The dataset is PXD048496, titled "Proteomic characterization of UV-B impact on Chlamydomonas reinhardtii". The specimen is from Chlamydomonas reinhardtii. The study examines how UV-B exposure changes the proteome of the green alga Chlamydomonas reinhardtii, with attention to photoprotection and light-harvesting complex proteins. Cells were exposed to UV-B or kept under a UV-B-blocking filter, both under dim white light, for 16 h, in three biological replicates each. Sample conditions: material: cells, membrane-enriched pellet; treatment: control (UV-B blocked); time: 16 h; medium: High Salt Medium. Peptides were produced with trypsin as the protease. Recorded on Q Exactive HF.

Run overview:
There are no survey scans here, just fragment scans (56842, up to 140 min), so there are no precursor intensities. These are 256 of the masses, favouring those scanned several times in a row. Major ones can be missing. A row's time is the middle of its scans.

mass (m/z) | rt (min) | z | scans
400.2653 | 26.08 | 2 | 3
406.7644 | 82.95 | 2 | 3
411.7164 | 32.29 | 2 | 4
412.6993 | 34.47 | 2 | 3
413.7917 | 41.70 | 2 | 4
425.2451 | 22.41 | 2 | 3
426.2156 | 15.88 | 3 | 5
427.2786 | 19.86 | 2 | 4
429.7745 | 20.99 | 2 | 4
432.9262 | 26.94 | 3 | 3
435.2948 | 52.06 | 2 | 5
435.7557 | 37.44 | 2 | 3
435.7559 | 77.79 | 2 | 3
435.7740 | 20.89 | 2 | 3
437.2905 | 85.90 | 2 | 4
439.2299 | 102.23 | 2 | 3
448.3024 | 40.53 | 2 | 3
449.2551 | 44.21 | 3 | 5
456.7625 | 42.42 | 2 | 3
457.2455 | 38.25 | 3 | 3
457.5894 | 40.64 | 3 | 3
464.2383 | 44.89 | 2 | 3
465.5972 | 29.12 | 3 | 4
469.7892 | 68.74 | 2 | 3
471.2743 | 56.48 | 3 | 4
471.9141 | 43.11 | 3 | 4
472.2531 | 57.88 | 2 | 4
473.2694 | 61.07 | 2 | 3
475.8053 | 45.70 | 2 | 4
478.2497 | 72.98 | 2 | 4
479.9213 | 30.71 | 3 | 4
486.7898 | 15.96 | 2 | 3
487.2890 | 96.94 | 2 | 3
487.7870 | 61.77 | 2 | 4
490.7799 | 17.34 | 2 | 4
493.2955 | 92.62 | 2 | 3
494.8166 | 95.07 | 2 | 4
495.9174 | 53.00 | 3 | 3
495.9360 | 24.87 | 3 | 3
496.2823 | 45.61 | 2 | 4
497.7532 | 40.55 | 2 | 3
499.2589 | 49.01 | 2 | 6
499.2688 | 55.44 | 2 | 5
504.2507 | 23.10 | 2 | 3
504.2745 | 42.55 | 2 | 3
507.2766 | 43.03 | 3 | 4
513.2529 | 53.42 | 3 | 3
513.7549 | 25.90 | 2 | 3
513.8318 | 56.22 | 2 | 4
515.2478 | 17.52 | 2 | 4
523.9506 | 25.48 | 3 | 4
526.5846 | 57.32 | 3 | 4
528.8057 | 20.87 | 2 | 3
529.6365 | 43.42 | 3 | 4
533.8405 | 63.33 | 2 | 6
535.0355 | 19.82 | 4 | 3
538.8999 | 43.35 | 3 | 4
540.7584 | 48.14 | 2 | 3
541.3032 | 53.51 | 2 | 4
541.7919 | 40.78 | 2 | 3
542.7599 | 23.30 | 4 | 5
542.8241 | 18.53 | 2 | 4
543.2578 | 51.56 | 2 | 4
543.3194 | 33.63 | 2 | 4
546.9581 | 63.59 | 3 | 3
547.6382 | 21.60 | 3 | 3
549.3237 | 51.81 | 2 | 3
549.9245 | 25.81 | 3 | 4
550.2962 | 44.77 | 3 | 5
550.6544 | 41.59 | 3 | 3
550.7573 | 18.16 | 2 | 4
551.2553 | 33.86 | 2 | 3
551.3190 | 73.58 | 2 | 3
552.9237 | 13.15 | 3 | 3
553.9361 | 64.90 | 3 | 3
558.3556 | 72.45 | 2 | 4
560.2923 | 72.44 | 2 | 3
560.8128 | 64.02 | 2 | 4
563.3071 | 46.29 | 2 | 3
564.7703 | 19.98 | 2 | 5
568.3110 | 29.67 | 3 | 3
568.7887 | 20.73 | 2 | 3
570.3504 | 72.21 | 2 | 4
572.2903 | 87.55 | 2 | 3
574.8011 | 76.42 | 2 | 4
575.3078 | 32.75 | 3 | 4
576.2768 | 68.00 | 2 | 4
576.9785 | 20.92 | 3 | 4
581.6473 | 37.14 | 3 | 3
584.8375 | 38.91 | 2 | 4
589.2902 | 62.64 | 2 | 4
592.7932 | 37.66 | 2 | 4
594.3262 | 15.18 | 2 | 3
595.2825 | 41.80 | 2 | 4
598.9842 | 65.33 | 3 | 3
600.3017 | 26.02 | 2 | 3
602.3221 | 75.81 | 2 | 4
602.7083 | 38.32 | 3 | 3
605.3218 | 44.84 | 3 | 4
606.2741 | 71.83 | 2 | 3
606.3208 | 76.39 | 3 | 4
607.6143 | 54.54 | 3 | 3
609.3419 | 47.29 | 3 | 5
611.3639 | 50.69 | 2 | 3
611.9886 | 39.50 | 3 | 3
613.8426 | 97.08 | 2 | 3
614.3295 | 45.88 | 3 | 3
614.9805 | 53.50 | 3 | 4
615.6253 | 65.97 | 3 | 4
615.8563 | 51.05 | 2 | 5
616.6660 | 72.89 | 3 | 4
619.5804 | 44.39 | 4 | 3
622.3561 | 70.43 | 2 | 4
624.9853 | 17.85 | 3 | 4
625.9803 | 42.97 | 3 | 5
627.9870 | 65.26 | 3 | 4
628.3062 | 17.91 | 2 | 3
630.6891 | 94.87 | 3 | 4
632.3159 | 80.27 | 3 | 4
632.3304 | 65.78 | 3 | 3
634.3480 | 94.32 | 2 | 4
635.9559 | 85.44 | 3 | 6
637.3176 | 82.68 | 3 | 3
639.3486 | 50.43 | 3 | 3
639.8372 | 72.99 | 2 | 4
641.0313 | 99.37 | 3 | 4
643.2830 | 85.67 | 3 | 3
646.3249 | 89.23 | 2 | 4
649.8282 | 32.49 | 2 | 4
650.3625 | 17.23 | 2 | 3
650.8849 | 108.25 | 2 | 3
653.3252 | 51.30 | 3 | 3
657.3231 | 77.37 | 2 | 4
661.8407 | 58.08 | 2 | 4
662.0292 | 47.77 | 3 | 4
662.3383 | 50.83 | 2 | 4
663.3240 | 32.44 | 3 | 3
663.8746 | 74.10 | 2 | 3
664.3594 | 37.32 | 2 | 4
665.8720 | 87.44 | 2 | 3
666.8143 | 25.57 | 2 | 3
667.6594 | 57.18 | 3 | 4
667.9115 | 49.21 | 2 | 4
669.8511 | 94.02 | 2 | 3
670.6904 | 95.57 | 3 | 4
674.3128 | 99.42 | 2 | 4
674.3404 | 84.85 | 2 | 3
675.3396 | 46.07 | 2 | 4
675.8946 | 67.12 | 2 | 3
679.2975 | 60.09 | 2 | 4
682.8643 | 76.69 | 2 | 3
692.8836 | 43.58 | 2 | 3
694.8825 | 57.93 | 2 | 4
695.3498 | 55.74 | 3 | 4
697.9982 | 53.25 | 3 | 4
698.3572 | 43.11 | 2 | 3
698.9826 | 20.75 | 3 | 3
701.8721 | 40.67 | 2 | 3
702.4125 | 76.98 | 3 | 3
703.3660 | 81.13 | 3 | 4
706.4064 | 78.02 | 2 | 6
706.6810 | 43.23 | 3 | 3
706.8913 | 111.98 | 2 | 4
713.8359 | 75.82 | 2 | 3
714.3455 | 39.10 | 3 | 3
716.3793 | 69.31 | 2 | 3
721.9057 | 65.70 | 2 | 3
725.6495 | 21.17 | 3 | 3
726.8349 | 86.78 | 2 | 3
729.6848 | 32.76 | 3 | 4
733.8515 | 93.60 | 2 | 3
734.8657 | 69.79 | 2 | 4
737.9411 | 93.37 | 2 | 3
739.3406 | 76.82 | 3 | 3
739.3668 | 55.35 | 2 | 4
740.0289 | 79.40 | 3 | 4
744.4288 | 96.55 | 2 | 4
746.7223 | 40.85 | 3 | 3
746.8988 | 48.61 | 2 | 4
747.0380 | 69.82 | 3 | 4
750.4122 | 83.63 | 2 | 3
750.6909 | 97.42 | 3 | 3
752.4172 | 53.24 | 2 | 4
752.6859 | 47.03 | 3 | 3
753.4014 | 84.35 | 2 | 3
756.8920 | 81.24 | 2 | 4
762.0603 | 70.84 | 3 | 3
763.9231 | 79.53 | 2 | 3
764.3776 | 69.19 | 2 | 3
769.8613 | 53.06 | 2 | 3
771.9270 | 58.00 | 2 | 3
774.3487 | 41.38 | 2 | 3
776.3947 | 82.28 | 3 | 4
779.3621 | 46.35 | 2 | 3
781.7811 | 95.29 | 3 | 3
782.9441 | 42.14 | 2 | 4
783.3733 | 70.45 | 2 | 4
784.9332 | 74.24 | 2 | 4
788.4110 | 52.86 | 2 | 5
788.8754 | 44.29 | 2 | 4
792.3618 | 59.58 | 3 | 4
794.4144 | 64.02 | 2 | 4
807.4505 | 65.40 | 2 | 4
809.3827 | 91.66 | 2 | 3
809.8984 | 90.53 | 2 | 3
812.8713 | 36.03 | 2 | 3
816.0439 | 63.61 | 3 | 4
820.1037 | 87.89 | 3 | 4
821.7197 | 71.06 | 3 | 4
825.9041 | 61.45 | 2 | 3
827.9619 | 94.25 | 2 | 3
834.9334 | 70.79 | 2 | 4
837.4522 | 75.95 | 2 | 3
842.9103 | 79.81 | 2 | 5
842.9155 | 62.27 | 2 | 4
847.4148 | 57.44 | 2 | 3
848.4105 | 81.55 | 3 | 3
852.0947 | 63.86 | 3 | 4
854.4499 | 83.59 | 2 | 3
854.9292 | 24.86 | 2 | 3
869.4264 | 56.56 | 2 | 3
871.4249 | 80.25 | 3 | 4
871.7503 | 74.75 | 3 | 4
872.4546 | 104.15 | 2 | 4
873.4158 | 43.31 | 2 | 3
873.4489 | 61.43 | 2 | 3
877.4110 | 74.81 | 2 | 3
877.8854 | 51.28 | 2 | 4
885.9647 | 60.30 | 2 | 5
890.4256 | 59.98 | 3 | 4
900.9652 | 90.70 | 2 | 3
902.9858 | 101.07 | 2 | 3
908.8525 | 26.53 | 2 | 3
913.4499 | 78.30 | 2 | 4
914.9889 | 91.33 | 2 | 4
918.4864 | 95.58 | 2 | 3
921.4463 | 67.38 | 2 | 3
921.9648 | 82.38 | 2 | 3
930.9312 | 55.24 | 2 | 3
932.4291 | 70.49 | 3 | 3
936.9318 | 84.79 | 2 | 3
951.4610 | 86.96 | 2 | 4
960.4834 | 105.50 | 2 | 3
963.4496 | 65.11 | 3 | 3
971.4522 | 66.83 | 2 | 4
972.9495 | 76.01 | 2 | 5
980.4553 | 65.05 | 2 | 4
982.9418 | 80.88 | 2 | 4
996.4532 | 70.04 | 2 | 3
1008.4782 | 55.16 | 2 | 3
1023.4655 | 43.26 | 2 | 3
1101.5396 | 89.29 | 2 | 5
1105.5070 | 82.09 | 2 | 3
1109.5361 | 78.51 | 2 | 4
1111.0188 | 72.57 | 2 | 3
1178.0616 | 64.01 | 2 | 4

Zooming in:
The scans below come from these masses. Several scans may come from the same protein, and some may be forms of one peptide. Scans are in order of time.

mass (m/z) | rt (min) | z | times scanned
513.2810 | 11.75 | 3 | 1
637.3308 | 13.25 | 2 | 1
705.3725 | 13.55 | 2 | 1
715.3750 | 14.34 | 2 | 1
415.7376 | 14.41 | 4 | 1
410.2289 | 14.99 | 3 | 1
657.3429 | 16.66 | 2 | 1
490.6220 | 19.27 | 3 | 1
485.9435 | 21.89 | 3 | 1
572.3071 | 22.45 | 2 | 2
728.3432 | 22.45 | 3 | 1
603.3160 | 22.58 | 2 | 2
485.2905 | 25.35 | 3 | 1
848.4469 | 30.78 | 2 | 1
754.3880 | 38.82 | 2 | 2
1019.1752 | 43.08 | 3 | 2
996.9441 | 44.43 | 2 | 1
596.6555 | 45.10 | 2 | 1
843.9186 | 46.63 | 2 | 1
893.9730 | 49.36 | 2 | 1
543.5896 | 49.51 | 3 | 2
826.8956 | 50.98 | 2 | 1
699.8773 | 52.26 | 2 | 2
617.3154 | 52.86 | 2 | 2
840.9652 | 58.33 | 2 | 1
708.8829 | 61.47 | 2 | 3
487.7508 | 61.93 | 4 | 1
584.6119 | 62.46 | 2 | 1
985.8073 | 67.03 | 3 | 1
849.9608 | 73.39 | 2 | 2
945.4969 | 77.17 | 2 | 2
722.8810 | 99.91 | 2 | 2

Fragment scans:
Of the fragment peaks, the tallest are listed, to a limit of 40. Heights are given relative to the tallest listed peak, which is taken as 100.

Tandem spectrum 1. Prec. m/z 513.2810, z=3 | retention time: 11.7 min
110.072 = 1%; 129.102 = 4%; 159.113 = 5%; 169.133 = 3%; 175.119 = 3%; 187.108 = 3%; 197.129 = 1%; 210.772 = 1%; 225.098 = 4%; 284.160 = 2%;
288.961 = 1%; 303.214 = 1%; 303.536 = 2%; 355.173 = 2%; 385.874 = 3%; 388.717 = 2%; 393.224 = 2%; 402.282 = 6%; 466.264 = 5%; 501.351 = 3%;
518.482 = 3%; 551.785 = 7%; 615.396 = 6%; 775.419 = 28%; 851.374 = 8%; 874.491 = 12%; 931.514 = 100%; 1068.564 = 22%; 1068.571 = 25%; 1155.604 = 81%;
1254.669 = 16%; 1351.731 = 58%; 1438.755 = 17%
Suggested sequence: VSPVSHGVC[+57.0215]NVVKR (confidence 0.99)
Identified fragments: Imm-H at 110.072, a2 at 159.113, PV-CO internal at 169.133, y1 at 175.119, b2 at 187.108, PV internal at 197.129, SH internal at 225.098, b3 at 284.160, y2 at 303.214, y3 at 402.282, y8++ at 466.264, y4 at 501.351, y5 at 615.396, y6 at 775.419, y7 at 874.491, y8 at 931.514, y9 at 1068.571, y10 at 1155.604, y11 at 1254.669, y12 at 1351.731, y13 at 1438.755

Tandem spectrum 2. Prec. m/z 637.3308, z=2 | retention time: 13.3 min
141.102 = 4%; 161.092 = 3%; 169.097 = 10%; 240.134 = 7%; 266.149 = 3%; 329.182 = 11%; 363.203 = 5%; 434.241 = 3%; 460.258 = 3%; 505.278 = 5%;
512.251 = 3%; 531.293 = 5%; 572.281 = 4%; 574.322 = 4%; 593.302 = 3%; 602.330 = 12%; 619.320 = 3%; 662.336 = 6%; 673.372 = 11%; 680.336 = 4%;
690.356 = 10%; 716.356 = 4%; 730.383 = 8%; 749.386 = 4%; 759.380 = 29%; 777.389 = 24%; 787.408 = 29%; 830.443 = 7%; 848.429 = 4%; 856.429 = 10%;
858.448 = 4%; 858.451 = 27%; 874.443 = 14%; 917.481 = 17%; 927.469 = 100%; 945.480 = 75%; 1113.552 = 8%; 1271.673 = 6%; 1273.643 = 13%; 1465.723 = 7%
Suggested sequence: APPPPAAAGGASPAAA (confidence 0.99)
Identified fragments: a2 at 141.102, y2 at 161.092, b2 at 169.097, PAA internal at 240.134, b3 at 266.149, y4 at 329.182, b4 at 363.203, PPPAA internal at 434.241, b5 at 460.258, PPPAAA internal at 505.278, b6 at 531.293, b7 at 602.330, b8 at 673.372, b9 at 730.383, b10 at 787.408, b11 at 858.448, a12 at 917.481, b12-H2O at 927.469, b12 at 945.480

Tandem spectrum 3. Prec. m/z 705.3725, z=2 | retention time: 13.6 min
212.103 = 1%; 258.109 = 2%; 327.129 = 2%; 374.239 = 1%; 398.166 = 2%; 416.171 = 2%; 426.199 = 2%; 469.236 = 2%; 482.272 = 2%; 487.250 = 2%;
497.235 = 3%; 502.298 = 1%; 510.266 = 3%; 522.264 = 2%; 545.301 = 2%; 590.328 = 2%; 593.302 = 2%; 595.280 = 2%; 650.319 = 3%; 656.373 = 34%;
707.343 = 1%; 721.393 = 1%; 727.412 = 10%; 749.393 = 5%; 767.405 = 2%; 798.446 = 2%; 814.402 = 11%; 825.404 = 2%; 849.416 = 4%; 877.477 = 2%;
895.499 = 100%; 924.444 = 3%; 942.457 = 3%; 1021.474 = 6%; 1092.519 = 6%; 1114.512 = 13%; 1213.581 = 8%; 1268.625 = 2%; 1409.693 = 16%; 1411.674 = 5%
Suggested sequence: ASAEGVPAAPGGAAGVK (confidence 0.90)
Identified fragments: b3-H2O at 212.103, AEG internal at 258.109, y4 at 374.239, b5-H2O at 398.166, b6-H2O at 497.235, y6 at 502.298, y8 at 656.373, y9 at 727.412, y10 at 798.446, y11 at 895.499

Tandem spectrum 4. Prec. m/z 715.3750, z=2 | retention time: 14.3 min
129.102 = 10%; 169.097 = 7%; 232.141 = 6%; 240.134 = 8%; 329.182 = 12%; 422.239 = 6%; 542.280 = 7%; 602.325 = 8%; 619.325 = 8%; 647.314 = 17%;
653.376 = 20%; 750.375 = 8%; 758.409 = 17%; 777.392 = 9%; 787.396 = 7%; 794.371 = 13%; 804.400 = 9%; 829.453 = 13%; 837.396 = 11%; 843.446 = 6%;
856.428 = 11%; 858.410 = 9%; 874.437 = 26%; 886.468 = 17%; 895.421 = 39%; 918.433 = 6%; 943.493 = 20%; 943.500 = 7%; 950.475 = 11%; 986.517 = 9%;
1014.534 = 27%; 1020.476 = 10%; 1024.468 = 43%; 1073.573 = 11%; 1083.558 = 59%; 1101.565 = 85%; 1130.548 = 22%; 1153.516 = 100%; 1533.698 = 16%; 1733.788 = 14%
Suggested sequence: no confident match

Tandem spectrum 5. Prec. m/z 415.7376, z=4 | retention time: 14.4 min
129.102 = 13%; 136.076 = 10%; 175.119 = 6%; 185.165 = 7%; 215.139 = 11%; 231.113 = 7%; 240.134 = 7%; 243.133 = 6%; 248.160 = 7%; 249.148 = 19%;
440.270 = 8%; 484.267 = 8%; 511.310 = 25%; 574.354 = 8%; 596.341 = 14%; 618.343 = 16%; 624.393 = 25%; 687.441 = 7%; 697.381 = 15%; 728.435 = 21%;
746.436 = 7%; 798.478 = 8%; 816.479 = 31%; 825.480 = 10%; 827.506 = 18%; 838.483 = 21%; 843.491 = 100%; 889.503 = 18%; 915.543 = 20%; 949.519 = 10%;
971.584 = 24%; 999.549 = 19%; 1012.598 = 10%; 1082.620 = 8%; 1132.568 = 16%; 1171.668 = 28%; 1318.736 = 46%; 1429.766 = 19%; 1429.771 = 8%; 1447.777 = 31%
Suggested sequence: VIEFAEKPKGEALTK (confidence 0.99)
Identified fragments: y1-H2O at 129.102, a2 at 185.165, LT internal at 215.139, IE internal at 243.133, y2 at 248.160, PKGEAL internal at 596.341, y6 at 618.343, y7-H2O at 728.435, y7 at 746.436, y8-H2O at 825.480, y8 at 843.491, y9 at 971.584, y10-H2O at 1082.620, y11 at 1171.668, y12 at 1318.736, y13-H2O at 1429.771, y13 at 1447.777

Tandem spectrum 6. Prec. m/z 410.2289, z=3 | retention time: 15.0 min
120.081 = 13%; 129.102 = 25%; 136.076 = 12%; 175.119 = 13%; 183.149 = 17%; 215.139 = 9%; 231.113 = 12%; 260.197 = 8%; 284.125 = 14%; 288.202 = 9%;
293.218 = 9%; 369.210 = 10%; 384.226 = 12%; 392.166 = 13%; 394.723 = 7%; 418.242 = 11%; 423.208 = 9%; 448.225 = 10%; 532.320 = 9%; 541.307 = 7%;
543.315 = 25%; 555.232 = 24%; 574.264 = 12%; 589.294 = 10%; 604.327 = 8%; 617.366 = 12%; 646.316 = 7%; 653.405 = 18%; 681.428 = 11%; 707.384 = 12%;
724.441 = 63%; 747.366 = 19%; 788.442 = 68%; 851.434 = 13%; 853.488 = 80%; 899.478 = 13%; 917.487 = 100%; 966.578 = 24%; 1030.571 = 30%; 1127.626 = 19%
Suggested sequence: TPLEALRPGM[+15.9949]K (confidence 0.99)
Identified fragments: y1-H2O at 129.102, y4-CH4SO at 384.226, y7++ at 394.723, y4 at 448.225, y5 at 604.327, y6-CH4SO at 653.405, y7-CH4SO at 724.441, y7 at 788.442, y8-CH4SO at 853.488, y8-H2O at 899.478, y8 at 917.487, y9-CH4SO at 966.578, y9 at 1030.571, y10 at 1127.626

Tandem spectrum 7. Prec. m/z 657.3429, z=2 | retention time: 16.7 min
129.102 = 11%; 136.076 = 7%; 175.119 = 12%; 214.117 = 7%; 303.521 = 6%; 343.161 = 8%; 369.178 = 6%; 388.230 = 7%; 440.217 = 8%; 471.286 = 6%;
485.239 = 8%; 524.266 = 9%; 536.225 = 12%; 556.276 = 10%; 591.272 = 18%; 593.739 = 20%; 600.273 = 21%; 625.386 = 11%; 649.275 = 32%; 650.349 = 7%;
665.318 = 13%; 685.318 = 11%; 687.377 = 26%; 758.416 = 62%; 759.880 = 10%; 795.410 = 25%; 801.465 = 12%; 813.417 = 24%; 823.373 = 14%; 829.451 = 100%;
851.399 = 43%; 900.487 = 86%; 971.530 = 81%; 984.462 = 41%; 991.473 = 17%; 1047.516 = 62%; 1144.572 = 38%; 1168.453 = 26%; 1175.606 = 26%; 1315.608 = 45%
Suggested sequence: AAAEAAAAVAEGGVR (confidence 0.99)
Identified fragments: y1 at 175.119, b3 at 214.117, b4 at 343.161, y4 at 388.230, b6 at 485.239, b7 at 556.276, y7 at 687.377, y8 at 758.416, y9 at 829.451, y10 at 900.487, y11 at 971.530

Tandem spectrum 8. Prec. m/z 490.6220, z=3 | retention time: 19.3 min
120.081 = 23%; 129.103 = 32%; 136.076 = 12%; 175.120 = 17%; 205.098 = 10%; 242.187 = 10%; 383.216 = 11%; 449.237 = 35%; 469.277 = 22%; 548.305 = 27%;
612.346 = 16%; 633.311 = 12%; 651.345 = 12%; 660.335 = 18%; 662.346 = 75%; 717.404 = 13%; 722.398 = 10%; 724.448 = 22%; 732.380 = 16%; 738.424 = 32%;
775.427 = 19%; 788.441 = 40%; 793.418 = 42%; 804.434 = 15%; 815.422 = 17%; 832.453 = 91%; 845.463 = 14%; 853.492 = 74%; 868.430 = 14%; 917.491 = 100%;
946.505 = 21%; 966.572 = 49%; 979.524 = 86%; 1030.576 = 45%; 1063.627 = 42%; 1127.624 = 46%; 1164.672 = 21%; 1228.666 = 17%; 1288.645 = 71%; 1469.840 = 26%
Compared with scan 6, the neutral mass is about 241.18 Da heavier. Recurring here: that scan's y7, y8, y9 and y10.
Suggested sequence: LKTPLEALRPGM[+15.9949]K (confidence 0.99)
Identified fragments: y1-H2O at 129.103, b2 at 242.187, y6 at 717.404, y7-CH4SO at 724.448, y7 at 788.441, y8-CH4SO at 853.492, y8 at 917.491, y9-CH4SO at 966.572, y9 at 1030.576, y10-CH4SO at 1063.627, y10 at 1127.624, y11-CH4SO at 1164.672, y11 at 1228.666
Probably mixed in: GFIAHTLVHTYGR, 3+, precursor 491.26. Ions: y1 at 175.120, b2 at 205.098, y5 at 633.311, y6 at 732.380, y7 at 845.463, y8 at 946.505

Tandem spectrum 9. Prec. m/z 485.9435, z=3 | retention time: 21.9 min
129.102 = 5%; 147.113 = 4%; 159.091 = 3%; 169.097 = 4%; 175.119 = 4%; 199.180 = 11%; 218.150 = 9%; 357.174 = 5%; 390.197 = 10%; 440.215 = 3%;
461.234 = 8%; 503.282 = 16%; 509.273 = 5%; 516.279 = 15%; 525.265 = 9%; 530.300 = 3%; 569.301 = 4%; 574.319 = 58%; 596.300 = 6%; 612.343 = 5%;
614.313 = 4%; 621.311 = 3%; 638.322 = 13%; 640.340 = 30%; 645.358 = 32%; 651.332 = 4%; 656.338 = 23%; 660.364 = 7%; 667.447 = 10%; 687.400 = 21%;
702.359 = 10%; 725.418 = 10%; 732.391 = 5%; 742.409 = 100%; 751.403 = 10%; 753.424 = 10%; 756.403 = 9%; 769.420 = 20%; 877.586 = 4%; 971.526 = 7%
Suggested sequence: NKPTAGSIIALGDAK (confidence 0.99)
Identified fragments: y1-H2O at 129.102, y1 at 147.113, y2 at 218.150, ALGD internal at 357.174, y4 at 390.197, y5 at 503.282, b6 at 569.301, y6 at 574.319, b7-H2O at 638.322, b7 at 656.338, y7 at 687.400, b8-H2O at 751.403, b8 at 769.420

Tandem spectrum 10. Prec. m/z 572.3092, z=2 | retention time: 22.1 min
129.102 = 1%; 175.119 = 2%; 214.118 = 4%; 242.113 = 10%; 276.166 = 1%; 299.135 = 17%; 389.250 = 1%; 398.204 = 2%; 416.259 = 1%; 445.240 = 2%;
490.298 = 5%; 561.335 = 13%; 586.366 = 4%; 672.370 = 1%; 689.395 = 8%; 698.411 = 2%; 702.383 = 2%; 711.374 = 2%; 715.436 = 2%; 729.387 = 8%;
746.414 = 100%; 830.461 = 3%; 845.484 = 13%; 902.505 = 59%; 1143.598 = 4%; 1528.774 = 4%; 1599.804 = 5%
Suggested sequence: [+27.9949]-GGVGVGQATLTR (confidence 0.85); alternatively another sequence or form (confidence 0.15)
Identified fragments: y1 at 175.119, a3 at 214.118, b3 at 242.113, y2 at 276.166, b4 at 299.135, y3 at 389.250, b5 at 398.204, y4 at 490.298, y5 at 561.335, y6-NH3 at 672.370, y6 at 689.395, y7-NH3 at 729.387, y7 at 746.414, y8 at 845.484, y9 at 902.505

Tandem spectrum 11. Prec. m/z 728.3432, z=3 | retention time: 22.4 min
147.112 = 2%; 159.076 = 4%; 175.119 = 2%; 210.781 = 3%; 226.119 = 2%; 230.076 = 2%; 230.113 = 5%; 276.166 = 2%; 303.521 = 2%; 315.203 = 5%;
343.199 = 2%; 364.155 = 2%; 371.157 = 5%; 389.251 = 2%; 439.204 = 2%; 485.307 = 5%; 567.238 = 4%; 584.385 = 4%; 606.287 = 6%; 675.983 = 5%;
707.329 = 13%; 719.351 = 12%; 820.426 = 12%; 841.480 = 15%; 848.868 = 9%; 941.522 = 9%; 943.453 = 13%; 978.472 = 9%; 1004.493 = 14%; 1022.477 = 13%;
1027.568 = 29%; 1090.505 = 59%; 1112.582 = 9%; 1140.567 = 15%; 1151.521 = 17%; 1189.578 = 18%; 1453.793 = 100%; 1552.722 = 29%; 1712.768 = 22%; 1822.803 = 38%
Suggested sequence: SAALQC[+57.0215]PEHVFC[+57.0215]EQHITR (confidence 0.99)
Identified fragments: b2 at 159.076, y1 at 175.119, b3 at 230.113, y2 at 276.166, a4 at 315.203, b4 at 343.199, y3 at 389.251, y8 at 1090.505, y9 at 1189.578, y12 at 1552.722, y13 at 1712.768, y14-H2O at 1822.803

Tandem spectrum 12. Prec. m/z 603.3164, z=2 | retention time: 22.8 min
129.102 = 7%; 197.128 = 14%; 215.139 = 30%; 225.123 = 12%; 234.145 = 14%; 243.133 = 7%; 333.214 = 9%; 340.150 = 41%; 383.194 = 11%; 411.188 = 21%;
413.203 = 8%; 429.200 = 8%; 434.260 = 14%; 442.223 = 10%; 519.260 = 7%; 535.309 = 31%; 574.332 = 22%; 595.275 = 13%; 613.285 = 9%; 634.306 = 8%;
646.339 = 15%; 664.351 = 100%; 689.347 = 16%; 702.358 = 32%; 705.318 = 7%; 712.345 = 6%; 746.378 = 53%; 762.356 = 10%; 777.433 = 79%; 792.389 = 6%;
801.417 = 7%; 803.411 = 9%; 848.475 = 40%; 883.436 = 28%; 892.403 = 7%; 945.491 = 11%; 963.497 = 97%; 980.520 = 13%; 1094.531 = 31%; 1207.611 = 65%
Suggested sequence: ELDALETTVSK (confidence 0.99)
Identified fragments: y1-H2O at 129.102, a2 at 215.139, b2-H2O at 225.123, y2 at 234.145, b2 at 243.133, y3 at 333.214, b3-H2O at 340.150, b4-H2O at 411.188, b4 at 429.200, y4 at 434.260, y5 at 535.309, y6-H2O at 646.339, y6 at 664.351, y7 at 777.433, y8 at 848.475, y9-H2O at 945.491, y9 at 963.497

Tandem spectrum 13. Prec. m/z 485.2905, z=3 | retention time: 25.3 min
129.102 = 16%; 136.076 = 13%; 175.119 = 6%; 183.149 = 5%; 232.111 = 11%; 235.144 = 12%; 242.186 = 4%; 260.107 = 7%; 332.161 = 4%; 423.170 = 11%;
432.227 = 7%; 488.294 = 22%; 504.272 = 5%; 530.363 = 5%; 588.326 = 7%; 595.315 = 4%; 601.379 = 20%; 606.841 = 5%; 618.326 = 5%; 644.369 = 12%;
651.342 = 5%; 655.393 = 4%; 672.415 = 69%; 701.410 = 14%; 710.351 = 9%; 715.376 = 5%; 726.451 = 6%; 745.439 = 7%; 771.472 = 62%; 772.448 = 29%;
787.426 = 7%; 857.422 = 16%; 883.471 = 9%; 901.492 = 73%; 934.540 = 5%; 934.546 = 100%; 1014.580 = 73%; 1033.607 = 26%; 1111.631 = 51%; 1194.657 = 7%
Relative to scan 8, this peptide measures about 15.99 Da lighter. Recurring here: scan 8's b2. Shifted by that mass: scan 8's y6 to 701.410, y7 to 772.448, y8 to 901.492, y9 to 1014.580, y10 to 1111.631.
Suggested sequence: LKTPLEALRPGMK (confidence 0.99)
Identified fragments: y1-H2O at 129.102, b2 at 242.186, y4 at 432.227, y5 at 588.326, y11++ at 606.841, y6 at 701.410, y7 at 772.448, y8-H2O at 883.471, y8 at 901.492, y9 at 1014.580, y10 at 1111.631, y11-H2O at 1194.657

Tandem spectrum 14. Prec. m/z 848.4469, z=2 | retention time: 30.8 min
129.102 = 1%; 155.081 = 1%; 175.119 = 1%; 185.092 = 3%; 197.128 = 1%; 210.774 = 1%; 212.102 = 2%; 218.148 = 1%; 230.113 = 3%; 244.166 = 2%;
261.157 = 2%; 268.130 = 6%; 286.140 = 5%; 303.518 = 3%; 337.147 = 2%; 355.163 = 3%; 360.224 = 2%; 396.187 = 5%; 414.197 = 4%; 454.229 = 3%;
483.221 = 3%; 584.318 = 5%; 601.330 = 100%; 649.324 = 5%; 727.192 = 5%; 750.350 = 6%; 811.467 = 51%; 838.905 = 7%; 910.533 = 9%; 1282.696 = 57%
Suggested sequence: [+42.0106]-AATQPSSTVPIPGSVNK (confidence 0.99)
Identified fragments: y1-H2O at 129.102, PG internal at 155.081, b2 at 185.092, VP internal at 197.128, TQ-H2O internal at 212.102, TQ internal at 230.113, y2 at 261.157, b3-H2O at 268.130, b3 at 286.140, y3 at 360.224, b4-H2O at 396.187, b4 at 414.197, y12-H2O++ at 584.318, y6 at 601.330, y8 at 811.467, y9 at 910.533, y13 at 1282.696

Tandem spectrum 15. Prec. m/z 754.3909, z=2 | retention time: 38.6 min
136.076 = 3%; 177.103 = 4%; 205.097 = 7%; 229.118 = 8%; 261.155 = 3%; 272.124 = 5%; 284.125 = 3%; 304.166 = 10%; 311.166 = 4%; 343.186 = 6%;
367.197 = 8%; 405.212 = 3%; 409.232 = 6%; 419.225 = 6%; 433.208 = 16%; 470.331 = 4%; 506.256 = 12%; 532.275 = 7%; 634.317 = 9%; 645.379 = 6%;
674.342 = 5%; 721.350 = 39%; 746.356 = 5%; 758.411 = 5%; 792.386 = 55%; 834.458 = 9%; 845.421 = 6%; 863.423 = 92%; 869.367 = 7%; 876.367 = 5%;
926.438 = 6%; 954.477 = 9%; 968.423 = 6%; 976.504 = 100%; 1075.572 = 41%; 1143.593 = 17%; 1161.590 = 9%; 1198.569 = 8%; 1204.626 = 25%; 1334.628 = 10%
Suggested sequence: GFVEVLAASQSSANK (confidence 0.99)
Identified fragments: a2 at 177.103, b2 at 205.097, VE internal at 229.118, y2 at 261.155, b3 at 304.166, a4 at 405.212, y4 at 419.225, b4 at 433.208, y5 at 506.256, b5 at 532.275, y6 at 634.317, y7 at 721.350, y8 at 792.386, y9-H2O at 845.421, y9 at 863.423, y10 at 976.504, y11 at 1075.572, y12 at 1204.626

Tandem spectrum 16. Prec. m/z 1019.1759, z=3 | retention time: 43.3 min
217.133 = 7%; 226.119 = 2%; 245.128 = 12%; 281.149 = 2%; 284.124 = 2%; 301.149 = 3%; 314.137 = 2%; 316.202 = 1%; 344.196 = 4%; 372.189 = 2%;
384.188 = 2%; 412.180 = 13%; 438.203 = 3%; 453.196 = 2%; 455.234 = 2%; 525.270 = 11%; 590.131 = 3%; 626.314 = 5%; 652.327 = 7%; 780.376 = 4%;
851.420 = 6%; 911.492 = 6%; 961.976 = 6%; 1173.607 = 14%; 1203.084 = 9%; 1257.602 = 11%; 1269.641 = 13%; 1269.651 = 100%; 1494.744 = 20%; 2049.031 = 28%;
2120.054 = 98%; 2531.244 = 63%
Suggested sequence: KRVEQAAQSAAEPQPDTLGAAPEGQPFVY (confidence 0.90)
Identified fragments: PF-CO internal at 217.133, PQ internal at 226.119, PF internal at 245.128, y2 at 281.149, PEG internal at 284.124, PFV internal at 344.196, PEGQ internal at 412.180, y4 at 525.270, PQPDTL internal at 652.327, b25-NH3++ at 1257.602, b12 at 1269.651, b20 at 2049.031, b21 at 2120.054, b25 at 2531.244

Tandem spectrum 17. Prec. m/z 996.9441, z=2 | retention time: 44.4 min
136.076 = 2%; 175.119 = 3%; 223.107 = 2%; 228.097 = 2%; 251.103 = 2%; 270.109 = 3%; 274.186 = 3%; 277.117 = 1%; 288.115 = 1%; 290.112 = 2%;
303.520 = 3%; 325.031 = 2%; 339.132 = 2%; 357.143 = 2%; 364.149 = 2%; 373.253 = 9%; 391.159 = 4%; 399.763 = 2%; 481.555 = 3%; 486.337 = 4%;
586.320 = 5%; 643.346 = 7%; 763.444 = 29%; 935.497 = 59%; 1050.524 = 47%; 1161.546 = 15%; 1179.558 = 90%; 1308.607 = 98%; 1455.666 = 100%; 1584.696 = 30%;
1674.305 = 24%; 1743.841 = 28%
Suggested sequence: YSGTEFEEDGDNYIVVR (confidence 0.99)
Identified fragments: Imm-Y at 136.076, y1 at 175.119, a2 at 223.107, b2 at 251.103, y2 at 274.186, EF internal at 277.117, b3-H2O at 290.112, y3 at 373.253, b4-H2O at 391.159, y4 at 486.337, y6 at 763.444, y8 at 935.497, y9 at 1050.524, y10-H2O at 1161.546, y10 at 1179.558, y11 at 1308.607, y12 at 1455.666, y13 at 1584.696

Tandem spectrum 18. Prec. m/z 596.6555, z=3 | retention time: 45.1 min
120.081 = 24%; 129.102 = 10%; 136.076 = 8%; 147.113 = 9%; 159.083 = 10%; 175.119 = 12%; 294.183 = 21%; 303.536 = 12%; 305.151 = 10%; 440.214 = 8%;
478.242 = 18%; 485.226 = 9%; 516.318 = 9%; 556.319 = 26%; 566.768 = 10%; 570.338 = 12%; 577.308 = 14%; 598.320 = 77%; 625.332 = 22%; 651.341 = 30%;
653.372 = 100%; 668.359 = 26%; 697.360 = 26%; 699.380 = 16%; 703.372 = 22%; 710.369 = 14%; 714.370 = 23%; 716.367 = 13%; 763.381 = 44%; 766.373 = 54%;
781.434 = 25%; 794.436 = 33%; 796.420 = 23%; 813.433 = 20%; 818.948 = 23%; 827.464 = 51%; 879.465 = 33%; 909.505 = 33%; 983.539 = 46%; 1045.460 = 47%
Suggested sequence: DLKPENVLIDGQGYVK (confidence 0.90)
Identified fragments: y1-H2O at 129.102, Imm-Y at 136.076, y1 at 147.113, PENV internal at 440.214, y5-NH3 at 577.308, y6 at 651.341, b6 at 697.360, y13++ at 716.367, b14-NH3++ at 763.381, y7 at 766.373, b7 at 796.420, y8 at 879.465, b8 at 909.505

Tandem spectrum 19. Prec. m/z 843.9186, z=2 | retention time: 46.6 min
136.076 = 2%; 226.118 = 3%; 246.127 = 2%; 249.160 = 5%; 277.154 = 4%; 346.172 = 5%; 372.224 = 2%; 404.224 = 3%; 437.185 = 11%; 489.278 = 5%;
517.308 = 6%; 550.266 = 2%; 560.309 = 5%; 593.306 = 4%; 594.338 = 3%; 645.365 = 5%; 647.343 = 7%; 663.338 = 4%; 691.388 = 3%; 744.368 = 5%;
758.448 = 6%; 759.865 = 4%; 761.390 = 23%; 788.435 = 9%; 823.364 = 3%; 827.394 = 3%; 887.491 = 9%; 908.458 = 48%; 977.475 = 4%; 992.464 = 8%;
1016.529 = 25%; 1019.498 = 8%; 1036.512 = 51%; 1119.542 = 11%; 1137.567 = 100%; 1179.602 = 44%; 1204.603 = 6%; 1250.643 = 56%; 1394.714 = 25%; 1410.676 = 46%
Suggested sequence: IYC[+57.0215]LTQFNSASLNR (confidence 0.99)
Identified fragments: Imm-Y at 136.076, a2 at 249.160, b2 at 277.154, b3 at 437.185, y4 at 489.278, b4 at 550.266, y5 at 560.309, y6 at 647.343, y7-NH3 at 744.368, y7 at 761.390, y8 at 908.458, y9-NH3 at 1019.498, y9 at 1036.512, y10-H2O at 1119.542, y10 at 1137.567, y11 at 1250.643, y12 at 1410.676

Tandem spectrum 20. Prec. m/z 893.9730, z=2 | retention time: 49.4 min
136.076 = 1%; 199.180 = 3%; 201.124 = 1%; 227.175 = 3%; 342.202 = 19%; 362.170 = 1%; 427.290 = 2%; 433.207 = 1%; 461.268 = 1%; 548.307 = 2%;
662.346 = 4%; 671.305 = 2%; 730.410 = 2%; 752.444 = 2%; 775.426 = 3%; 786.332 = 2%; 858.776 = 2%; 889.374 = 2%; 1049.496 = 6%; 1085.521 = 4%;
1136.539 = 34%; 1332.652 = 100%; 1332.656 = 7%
Suggested sequence: LIDIPVSNC[+57.0215]LNSNVTK (confidence 0.99)
Identified fragments: a2 at 199.180, VT internal at 201.124, b2 at 227.175, b3 at 342.202, y4 at 461.268, y5 at 548.307, y6 at 662.346, y7 at 775.426, y9 at 1049.496, y10 at 1136.539, y12 at 1332.656

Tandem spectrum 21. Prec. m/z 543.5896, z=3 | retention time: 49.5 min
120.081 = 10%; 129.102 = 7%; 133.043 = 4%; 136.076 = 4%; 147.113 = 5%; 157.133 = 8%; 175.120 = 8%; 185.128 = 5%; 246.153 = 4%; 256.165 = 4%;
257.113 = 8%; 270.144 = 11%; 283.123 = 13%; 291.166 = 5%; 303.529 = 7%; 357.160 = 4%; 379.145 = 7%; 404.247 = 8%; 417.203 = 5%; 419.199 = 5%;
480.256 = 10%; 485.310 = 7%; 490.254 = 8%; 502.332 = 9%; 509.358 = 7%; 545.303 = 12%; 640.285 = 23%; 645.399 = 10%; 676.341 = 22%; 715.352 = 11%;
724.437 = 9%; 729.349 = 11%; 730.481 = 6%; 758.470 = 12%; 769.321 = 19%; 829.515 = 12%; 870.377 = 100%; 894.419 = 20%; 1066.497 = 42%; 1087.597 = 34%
Suggested sequence: AIAFC[+57.0215]PVTEC[+57.0215]SFAR (confidence 0.99)
Identified fragments: Imm-F at 120.081, Imm-C(cam) at 133.043, a2 at 157.133, y1 at 175.120, b2 at 185.128, y2 at 246.153, b3 at 256.165, C[+57.0215]PV internal at 357.160, AFC[+57.0215] internal at 379.145, y4 at 480.256, y5 at 640.285, y7 at 870.377, y9 at 1066.497

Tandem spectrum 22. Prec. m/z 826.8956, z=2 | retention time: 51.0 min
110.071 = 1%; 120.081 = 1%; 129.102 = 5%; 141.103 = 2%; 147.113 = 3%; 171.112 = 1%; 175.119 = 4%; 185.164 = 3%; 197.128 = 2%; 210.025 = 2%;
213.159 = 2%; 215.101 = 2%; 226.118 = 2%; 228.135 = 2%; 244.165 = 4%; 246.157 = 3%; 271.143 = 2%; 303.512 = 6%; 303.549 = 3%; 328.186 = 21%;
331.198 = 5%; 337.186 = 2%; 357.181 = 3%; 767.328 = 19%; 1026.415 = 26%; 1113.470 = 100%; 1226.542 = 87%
Suggested sequence: VDLVLSC[+57.0215]VDNYEAR (confidence 0.90)
Identified fragments: y1 at 175.119, LV-CO internal at 185.164, LV internal at 213.159, b2 at 215.101, y2 at 246.157, b3 at 328.186, y6 at 767.328, y8 at 1026.415, y9 at 1113.470, y10 at 1226.542

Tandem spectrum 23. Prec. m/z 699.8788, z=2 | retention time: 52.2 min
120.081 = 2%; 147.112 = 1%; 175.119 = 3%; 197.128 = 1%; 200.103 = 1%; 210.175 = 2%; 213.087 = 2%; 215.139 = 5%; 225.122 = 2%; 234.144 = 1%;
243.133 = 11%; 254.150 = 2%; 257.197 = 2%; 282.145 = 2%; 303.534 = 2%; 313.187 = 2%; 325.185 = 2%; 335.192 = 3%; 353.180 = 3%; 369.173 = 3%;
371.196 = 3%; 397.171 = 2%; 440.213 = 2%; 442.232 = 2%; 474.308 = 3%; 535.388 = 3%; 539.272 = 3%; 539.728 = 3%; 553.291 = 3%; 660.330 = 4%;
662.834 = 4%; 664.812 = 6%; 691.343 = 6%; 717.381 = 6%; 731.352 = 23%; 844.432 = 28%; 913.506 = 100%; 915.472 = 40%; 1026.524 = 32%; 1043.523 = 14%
Suggested sequence: LEIQAIAD[-18.0106]DITSK (confidence 0.45); alternatively LEIQAIADD[-18.0106]ITSK (confidence 0.45); alternatively another sequence or form (confidence 0.10)
The peaks do not settle the modification site.
Identified fragments under the best match: y1 at 147.112, QA internal at 200.103, a2 at 215.139, b2-H2O at 225.122, y2 at 234.144, b2 at 243.133, IAD[-18.0106] internal at 282.145, IQA internal at 313.187, y3 at 335.192, AIAD[-18.0106] internal at 353.180, IAD[-18.0106]D internal at 397.171, y7 at 731.352, y8 at 844.432, y9 at 915.472, y10 at 1043.523

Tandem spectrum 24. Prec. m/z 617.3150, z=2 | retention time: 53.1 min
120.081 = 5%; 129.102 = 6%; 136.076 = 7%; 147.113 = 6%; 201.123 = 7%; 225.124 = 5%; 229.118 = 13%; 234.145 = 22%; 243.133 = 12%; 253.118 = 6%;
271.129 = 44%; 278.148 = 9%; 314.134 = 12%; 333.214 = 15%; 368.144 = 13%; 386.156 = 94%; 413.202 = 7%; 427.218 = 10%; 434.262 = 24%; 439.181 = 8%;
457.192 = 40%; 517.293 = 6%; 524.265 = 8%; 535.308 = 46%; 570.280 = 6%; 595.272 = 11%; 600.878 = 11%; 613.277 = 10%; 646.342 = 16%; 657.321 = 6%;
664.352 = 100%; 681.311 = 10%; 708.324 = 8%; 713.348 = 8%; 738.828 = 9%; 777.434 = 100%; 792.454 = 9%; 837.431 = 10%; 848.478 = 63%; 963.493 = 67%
Against scan 12, this peptide measures about 28.00 Da heavier. The peaks in common include that scan's y2, y3, y4, y5, y6, y7, y8 and y9. Shifted by that mass: scan 12's b2 to 271.129, b4 to 457.192.
Suggested sequence: [+27.9949]-ELDALETTVSK (confidence 0.85); alternatively another sequence or form (confidence 0.15)
Identified fragments: y1-H2O at 129.102, y1 at 147.113, TV internal at 201.123, LD internal at 229.118, y2 at 234.145, a2 at 243.133, b2-H2O at 253.118, b2 at 271.129, y3 at 333.214, b3-H2O at 368.144, b3 at 386.156, y4 at 434.262, b4-H2O at 439.181, b4 at 457.192, y5-H2O at 517.293, y5 at 535.308, b5 at 570.280, y6-H2O at 646.342, y6 at 664.352, b6-H2O at 681.311, y7 at 777.434, y8 at 848.478, y9 at 963.493

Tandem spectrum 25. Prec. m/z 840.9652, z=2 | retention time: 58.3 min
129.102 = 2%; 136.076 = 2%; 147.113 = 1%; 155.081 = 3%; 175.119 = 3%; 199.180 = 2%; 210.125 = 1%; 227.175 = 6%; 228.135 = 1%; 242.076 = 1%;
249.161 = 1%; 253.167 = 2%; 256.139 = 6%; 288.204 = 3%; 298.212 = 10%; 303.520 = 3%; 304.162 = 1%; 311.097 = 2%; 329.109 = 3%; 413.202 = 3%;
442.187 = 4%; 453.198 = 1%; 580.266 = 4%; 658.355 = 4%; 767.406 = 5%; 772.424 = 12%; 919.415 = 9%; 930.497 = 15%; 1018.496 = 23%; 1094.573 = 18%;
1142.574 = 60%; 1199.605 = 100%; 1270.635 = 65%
Suggested sequence: LLALAGPDSAGAVAGELR (confidence 0.99)
Identified fragments: GP internal at 155.081, y1 at 175.119, a2 at 199.180, b2 at 227.175, GAV internal at 228.135, y2 at 288.204, b3 at 298.212, y8 at 772.424, y10 at 930.497, y12 at 1142.574, y13 at 1199.605, y14 at 1270.635

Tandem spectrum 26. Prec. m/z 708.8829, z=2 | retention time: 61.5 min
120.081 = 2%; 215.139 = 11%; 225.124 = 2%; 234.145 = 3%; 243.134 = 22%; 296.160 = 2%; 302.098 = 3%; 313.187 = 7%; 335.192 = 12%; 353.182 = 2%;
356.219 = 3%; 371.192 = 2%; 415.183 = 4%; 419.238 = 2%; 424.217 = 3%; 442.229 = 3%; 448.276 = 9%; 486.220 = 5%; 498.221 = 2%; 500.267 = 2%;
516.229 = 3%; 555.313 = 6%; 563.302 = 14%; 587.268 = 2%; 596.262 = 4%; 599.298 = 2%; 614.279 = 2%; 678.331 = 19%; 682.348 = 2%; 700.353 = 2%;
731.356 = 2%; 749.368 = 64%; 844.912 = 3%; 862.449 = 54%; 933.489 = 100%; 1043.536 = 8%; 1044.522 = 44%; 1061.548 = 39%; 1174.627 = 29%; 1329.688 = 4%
Suggested sequence: LEIQAIADDITSK (confidence 0.99)
Identified fragments: a2 at 215.139, b2-H2O at 225.124, y2 at 234.145, b2 at 243.134, ADD internal at 302.098, IQA internal at 313.187, y3 at 335.192, EIQ-H2O internal at 353.182, b3 at 356.219, EIQ internal at 371.192, IADD internal at 415.183, EIQA internal at 442.229, y4 at 448.276, b5 at 555.313, y5 at 563.302, y6 at 678.331, y7-H2O at 731.356, y7 at 749.368, y8 at 862.449, y9 at 933.489, y10-H2O at 1043.536, y10-NH3 at 1044.522, y10 at 1061.548, y11 at 1174.627

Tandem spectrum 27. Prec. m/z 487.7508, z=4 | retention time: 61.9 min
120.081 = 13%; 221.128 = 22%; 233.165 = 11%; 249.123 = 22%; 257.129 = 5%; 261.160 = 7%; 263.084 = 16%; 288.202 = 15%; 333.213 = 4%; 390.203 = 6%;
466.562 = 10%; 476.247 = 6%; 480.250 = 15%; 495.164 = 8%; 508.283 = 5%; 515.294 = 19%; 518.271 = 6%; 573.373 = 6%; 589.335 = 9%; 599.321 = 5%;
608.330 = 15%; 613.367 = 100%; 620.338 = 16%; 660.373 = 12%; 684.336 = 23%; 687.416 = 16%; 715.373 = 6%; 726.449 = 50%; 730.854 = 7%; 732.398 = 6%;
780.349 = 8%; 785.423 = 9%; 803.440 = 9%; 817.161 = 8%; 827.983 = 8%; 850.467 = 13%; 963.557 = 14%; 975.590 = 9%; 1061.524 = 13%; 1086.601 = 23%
Suggested sequence: FLEVDEEAERLVFSHK (confidence 0.90)
Identified fragments: Imm-F at 120.081, a2 at 233.165, b2 at 261.160, b3 at 390.203, y8++ at 508.283, y4 at 518.271, y5-H2O at 599.321, y10++ at 608.330, y9 at 1086.601

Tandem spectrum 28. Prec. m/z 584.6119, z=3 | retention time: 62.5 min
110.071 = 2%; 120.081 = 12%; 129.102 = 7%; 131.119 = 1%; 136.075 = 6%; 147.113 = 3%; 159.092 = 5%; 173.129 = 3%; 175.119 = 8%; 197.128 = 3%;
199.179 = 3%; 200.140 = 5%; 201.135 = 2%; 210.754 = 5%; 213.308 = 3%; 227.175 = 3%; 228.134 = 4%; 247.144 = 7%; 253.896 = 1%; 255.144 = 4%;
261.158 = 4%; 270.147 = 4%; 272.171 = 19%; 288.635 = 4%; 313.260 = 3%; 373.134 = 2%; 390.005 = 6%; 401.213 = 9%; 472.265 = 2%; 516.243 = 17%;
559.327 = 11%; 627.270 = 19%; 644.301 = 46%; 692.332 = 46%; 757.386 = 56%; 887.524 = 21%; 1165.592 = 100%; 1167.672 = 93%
Suggested sequence: SDFFGEQALLQDEPR (confidence 0.90)
Identified fragments: Imm-F at 120.081, y1 at 175.119, y2-NH3 at 255.144, y2 at 272.171, QDE internal at 373.134, y3 at 401.213, y4 at 516.243, y5-NH3 at 627.270, y5 at 644.301, y6 at 757.386

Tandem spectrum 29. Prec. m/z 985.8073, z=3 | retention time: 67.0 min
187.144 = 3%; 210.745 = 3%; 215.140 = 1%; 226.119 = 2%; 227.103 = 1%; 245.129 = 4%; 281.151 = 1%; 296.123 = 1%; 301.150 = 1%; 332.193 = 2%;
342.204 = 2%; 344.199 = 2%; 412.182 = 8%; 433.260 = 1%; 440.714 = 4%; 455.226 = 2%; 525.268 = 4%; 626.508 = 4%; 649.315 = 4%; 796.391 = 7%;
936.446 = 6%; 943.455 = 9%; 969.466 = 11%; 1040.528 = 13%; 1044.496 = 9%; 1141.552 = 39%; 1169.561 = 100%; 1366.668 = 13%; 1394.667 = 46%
Suggested sequence: [+27.9949]-RVEQAAQSAAEPQPDTLGAAPEGQPFVY (confidence 0.30); alternatively another sequence or form (confidence 0.70)
Identified fragments: TL-CO internal at 187.144, TL internal at 215.140, PQ internal at 226.119, EP internal at 227.103, PF internal at 245.129, y2 at 281.151, PFV internal at 344.199, PEGQ internal at 412.182, b8-H2O++ at 440.714, y4 at 525.268, y8 at 936.446, b9 at 969.466, b10 at 1040.528, b11 at 1169.561, a13 at 1366.668, b13 at 1394.667

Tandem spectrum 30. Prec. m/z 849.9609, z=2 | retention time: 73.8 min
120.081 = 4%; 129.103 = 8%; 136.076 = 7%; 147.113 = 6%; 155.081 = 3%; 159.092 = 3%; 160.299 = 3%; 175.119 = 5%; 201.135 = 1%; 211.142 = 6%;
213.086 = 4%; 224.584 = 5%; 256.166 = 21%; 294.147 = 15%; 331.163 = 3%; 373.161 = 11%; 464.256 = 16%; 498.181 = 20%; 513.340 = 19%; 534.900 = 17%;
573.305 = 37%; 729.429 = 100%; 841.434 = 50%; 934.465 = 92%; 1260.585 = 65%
Suggested sequence: VGVLGM[+15.9949]SVVTYLGIM[+15.9949]K (confidence 0.90)
Identified fragments: a2 at 129.103, Imm-Y at 136.076, y1 at 147.113, b3 at 256.166, y2 at 294.147, y4 at 464.256, y5-CH4SO at 513.340, b6 at 573.305, y7 at 841.434

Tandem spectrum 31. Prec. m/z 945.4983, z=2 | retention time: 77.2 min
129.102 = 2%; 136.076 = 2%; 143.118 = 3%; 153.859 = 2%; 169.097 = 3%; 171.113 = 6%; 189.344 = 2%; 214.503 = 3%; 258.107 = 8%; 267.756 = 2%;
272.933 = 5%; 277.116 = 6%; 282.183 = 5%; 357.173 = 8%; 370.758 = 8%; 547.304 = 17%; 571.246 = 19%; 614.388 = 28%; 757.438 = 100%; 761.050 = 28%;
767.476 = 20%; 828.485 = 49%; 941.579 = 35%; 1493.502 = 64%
Suggested sequence: VAADLGGSDYLAPIIDATK (confidence 0.90)
Identified fragments: y1-H2O at 129.102, Imm-Y at 136.076, a2 at 143.118, AP internal at 169.097, b2 at 171.113, AAD internal at 258.107, LAP internal at 282.183, b4 at 357.173, y5 at 547.304, y7 at 757.438, y8 at 828.485, y9 at 941.579

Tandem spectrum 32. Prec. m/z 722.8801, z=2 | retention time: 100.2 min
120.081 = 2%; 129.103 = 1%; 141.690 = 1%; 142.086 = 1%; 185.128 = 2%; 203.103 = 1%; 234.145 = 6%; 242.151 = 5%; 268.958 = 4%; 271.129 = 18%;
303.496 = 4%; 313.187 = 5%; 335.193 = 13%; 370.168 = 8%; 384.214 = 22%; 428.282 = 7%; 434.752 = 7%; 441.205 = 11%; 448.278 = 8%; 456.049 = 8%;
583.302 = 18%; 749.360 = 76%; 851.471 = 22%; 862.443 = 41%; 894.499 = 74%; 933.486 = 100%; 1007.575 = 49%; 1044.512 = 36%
Relative to scan 26, this peptide measures about 27.99 Da heavier. The peaks in common include scan 26's y2, y3, y4, y7, y8 and y9. Moved by the same mass: that scan's b2 to 271.129, b3 to 384.214, b5 to 583.302.
Suggested sequence: [+27.9949]-LEIQAIADDITSK (confidence 0.90)
Identified fragments: y1-H2O at 129.103, b1 at 142.086, AI internal at 185.128, y2 at 234.145, IQ internal at 242.151, b2 at 271.129, IQA internal at 313.187, y3 at 335.193, b3 at 384.214, y4 at 448.278, b5 at 583.302, y7 at 749.360, y8 at 862.443, y9 at 933.486, y10-NH3 at 1044.512

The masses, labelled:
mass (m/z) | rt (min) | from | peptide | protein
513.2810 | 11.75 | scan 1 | VSPVSHGVC[+57.0215]NVVKR | Sugar phosphate transporter domain-containing protein (A8HN02)
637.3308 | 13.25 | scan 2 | APPPPAAAGGASPAAA | Sugar phosphate transporter domain-containing protein (A8HN02)
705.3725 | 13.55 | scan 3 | ASAEGVPAAPGGAAGVK | Uncharacterized protein (A0A2K3DEA0)
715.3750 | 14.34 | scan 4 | unknown | -
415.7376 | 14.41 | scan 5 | VIEFAEKPKGEALTK | STA6
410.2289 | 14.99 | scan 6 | TPLEALRPGM[+15.9949]K | Ribosomal protein S1 homologue (Q70DX8)
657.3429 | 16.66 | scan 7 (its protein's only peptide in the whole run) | AAAEAAAAVAEGGVR | tRNA pseudouridine(55) synthase (A0A2K3D2W1) (rests on one peptide)
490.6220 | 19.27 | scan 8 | LKTPLEALRPGM[+15.9949]K | Ribosomal protein S1 homologue (Q70DX8)
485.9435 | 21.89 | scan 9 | NKPTAGSIIALGDAK | 20 kDa chaperonin, chloroplastic (A0A2K3DG79)
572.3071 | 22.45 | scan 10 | [+27.9949]-GGVGVGQATLTR | petB
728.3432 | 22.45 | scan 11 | SAALQC[+57.0215]PEHVFC[+57.0215]EQHITR | cGMP-dependent protein kinase (A8JDQ7)
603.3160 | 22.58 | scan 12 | ELDALETTVSK | Sugar phosphate transporter domain-containing protein (A8HN02)
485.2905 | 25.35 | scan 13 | LKTPLEALRPGMK | Ribosomal protein S1 homologue (Q70DX8)
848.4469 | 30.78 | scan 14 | [+42.0106]-AATQPSSTVPIPGSVNK | Uncharacterized protein (A8HZF9)
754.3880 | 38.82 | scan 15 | GFVEVLAASQSSANK | STA6
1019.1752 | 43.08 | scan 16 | KRVEQAAQSAAEPQPDTLGAAPEGQPFVY | Ribosomal protein S1 homologue (Q70DX8)
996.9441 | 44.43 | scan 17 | YSGTEFEEDGDNYIVVR | 20 kDa chaperonin, chloroplastic (A0A2K3DG79)
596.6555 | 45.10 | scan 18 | DLKPENVLIDGQGYVK | cGMP-dependent protein kinase (A8JDQ7)
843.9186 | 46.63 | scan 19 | IYC[+57.0215]LTQFNSASLNR | STA6
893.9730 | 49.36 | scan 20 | LIDIPVSNC[+57.0215]LNSNVTK | STA6
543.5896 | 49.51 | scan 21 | AIAFC[+57.0215]PVTEC[+57.0215]SFAR | Ribosomal protein S1 homologue (Q70DX8)
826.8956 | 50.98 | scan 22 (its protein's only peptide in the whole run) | VDLVLSC[+57.0215]VDNYEAR | Ubiquitin-like modifier-activating enzyme 5 (A0A2K3D0H6) (rests on one peptide)
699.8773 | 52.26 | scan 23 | LEIQAIAD[-18.0106]DITSK (site uncertain) | petB
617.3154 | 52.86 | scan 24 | [+27.9949]-ELDALETTVSK | Sugar phosphate transporter domain-containing protein (A8HN02)
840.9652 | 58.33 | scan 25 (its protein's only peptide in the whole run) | LLALAGPDSAGAVAGELR | CCAAT-binding factor domain-containing protein (A0A2K3CTF0) (rests on one peptide)
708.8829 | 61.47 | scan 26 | LEIQAIADDITSK | petB
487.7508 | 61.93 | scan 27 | FLEVDEEAERLVFSHK | Ribosomal protein S1 homologue (Q70DX8)
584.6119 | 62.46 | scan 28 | SDFFGEQALLQDEPR | cGMP-dependent protein kinase (A8JDQ7)
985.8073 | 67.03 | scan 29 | [+27.9949]-RVEQAAQSAAEPQPDTLGAAPEGQPFVY (only a guess) | Ribosomal protein S1 homologue (Q70DX8), if the peptide is right
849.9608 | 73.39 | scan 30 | VGVLGM[+15.9949]SVVTYLGIM[+15.9949]K | Succinate dehydrogenase [ubiquinone] cytochrome b small subunit (A0A1Q2XCW7)
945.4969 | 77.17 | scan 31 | VAADLGGSDYLAPIIDATK | Uncharacterized protein (A0A2K3DEA0)
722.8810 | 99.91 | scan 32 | [+27.9949]-LEIQAIADDITSK | petB

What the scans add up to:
- Scans 1, 2, 12 and 24: 3 peptides of Sugar phosphate transporter domain-containing protein (CHLRE_01g045550v5, A8HN02). These scans cover residues 69-79, 333-346 and 391-406 of its 406 residues.
- Scans 3 and 31: 2 peptides of Uncharacterized protein (CHLRE_09g392430v5, A0A2K3DEA0). These scans cover residues 97-115 and 303-319 of its 322 residues.
- Scans 5, 15, 19 and 20: 4 peptides of Glucose-1-phosphate adenylyltransferase (STA6, Q9LLL6). These scans cover residues 115-144, 161-175 and 256-270 of its 514 residues.
- Scans 6, 8, 13, 16, 21 and 27: 5 peptides of Ribosomal protein S1 homologue (S1, Q70DX8). These scans cover residues 164-190, 280-295 and 408-436 of its 436 residues. Scan 29 may belong here too.
- Scans 9 and 17: 2 peptides of 20 kDa chaperonin, chloroplastic (CHLRE_08g358562v5, A0A2K3DG79). These scans cover residues 63-77 and 191-207 of its 216 residues.
- Scans 10, 23, 26 and 32: 2 peptides of Cytochrome b6 (petB, Q00471). These scans cover residues 12-24 and 171-182 of its 215 residues.
- Scans 11, 18 and 28: 3 peptides of cGMP-dependent protein kinase (CHLRE_12g493250v5, A8JDQ7). These scans cover residues 256-270, 409-426 and 522-537 of its 720 residues.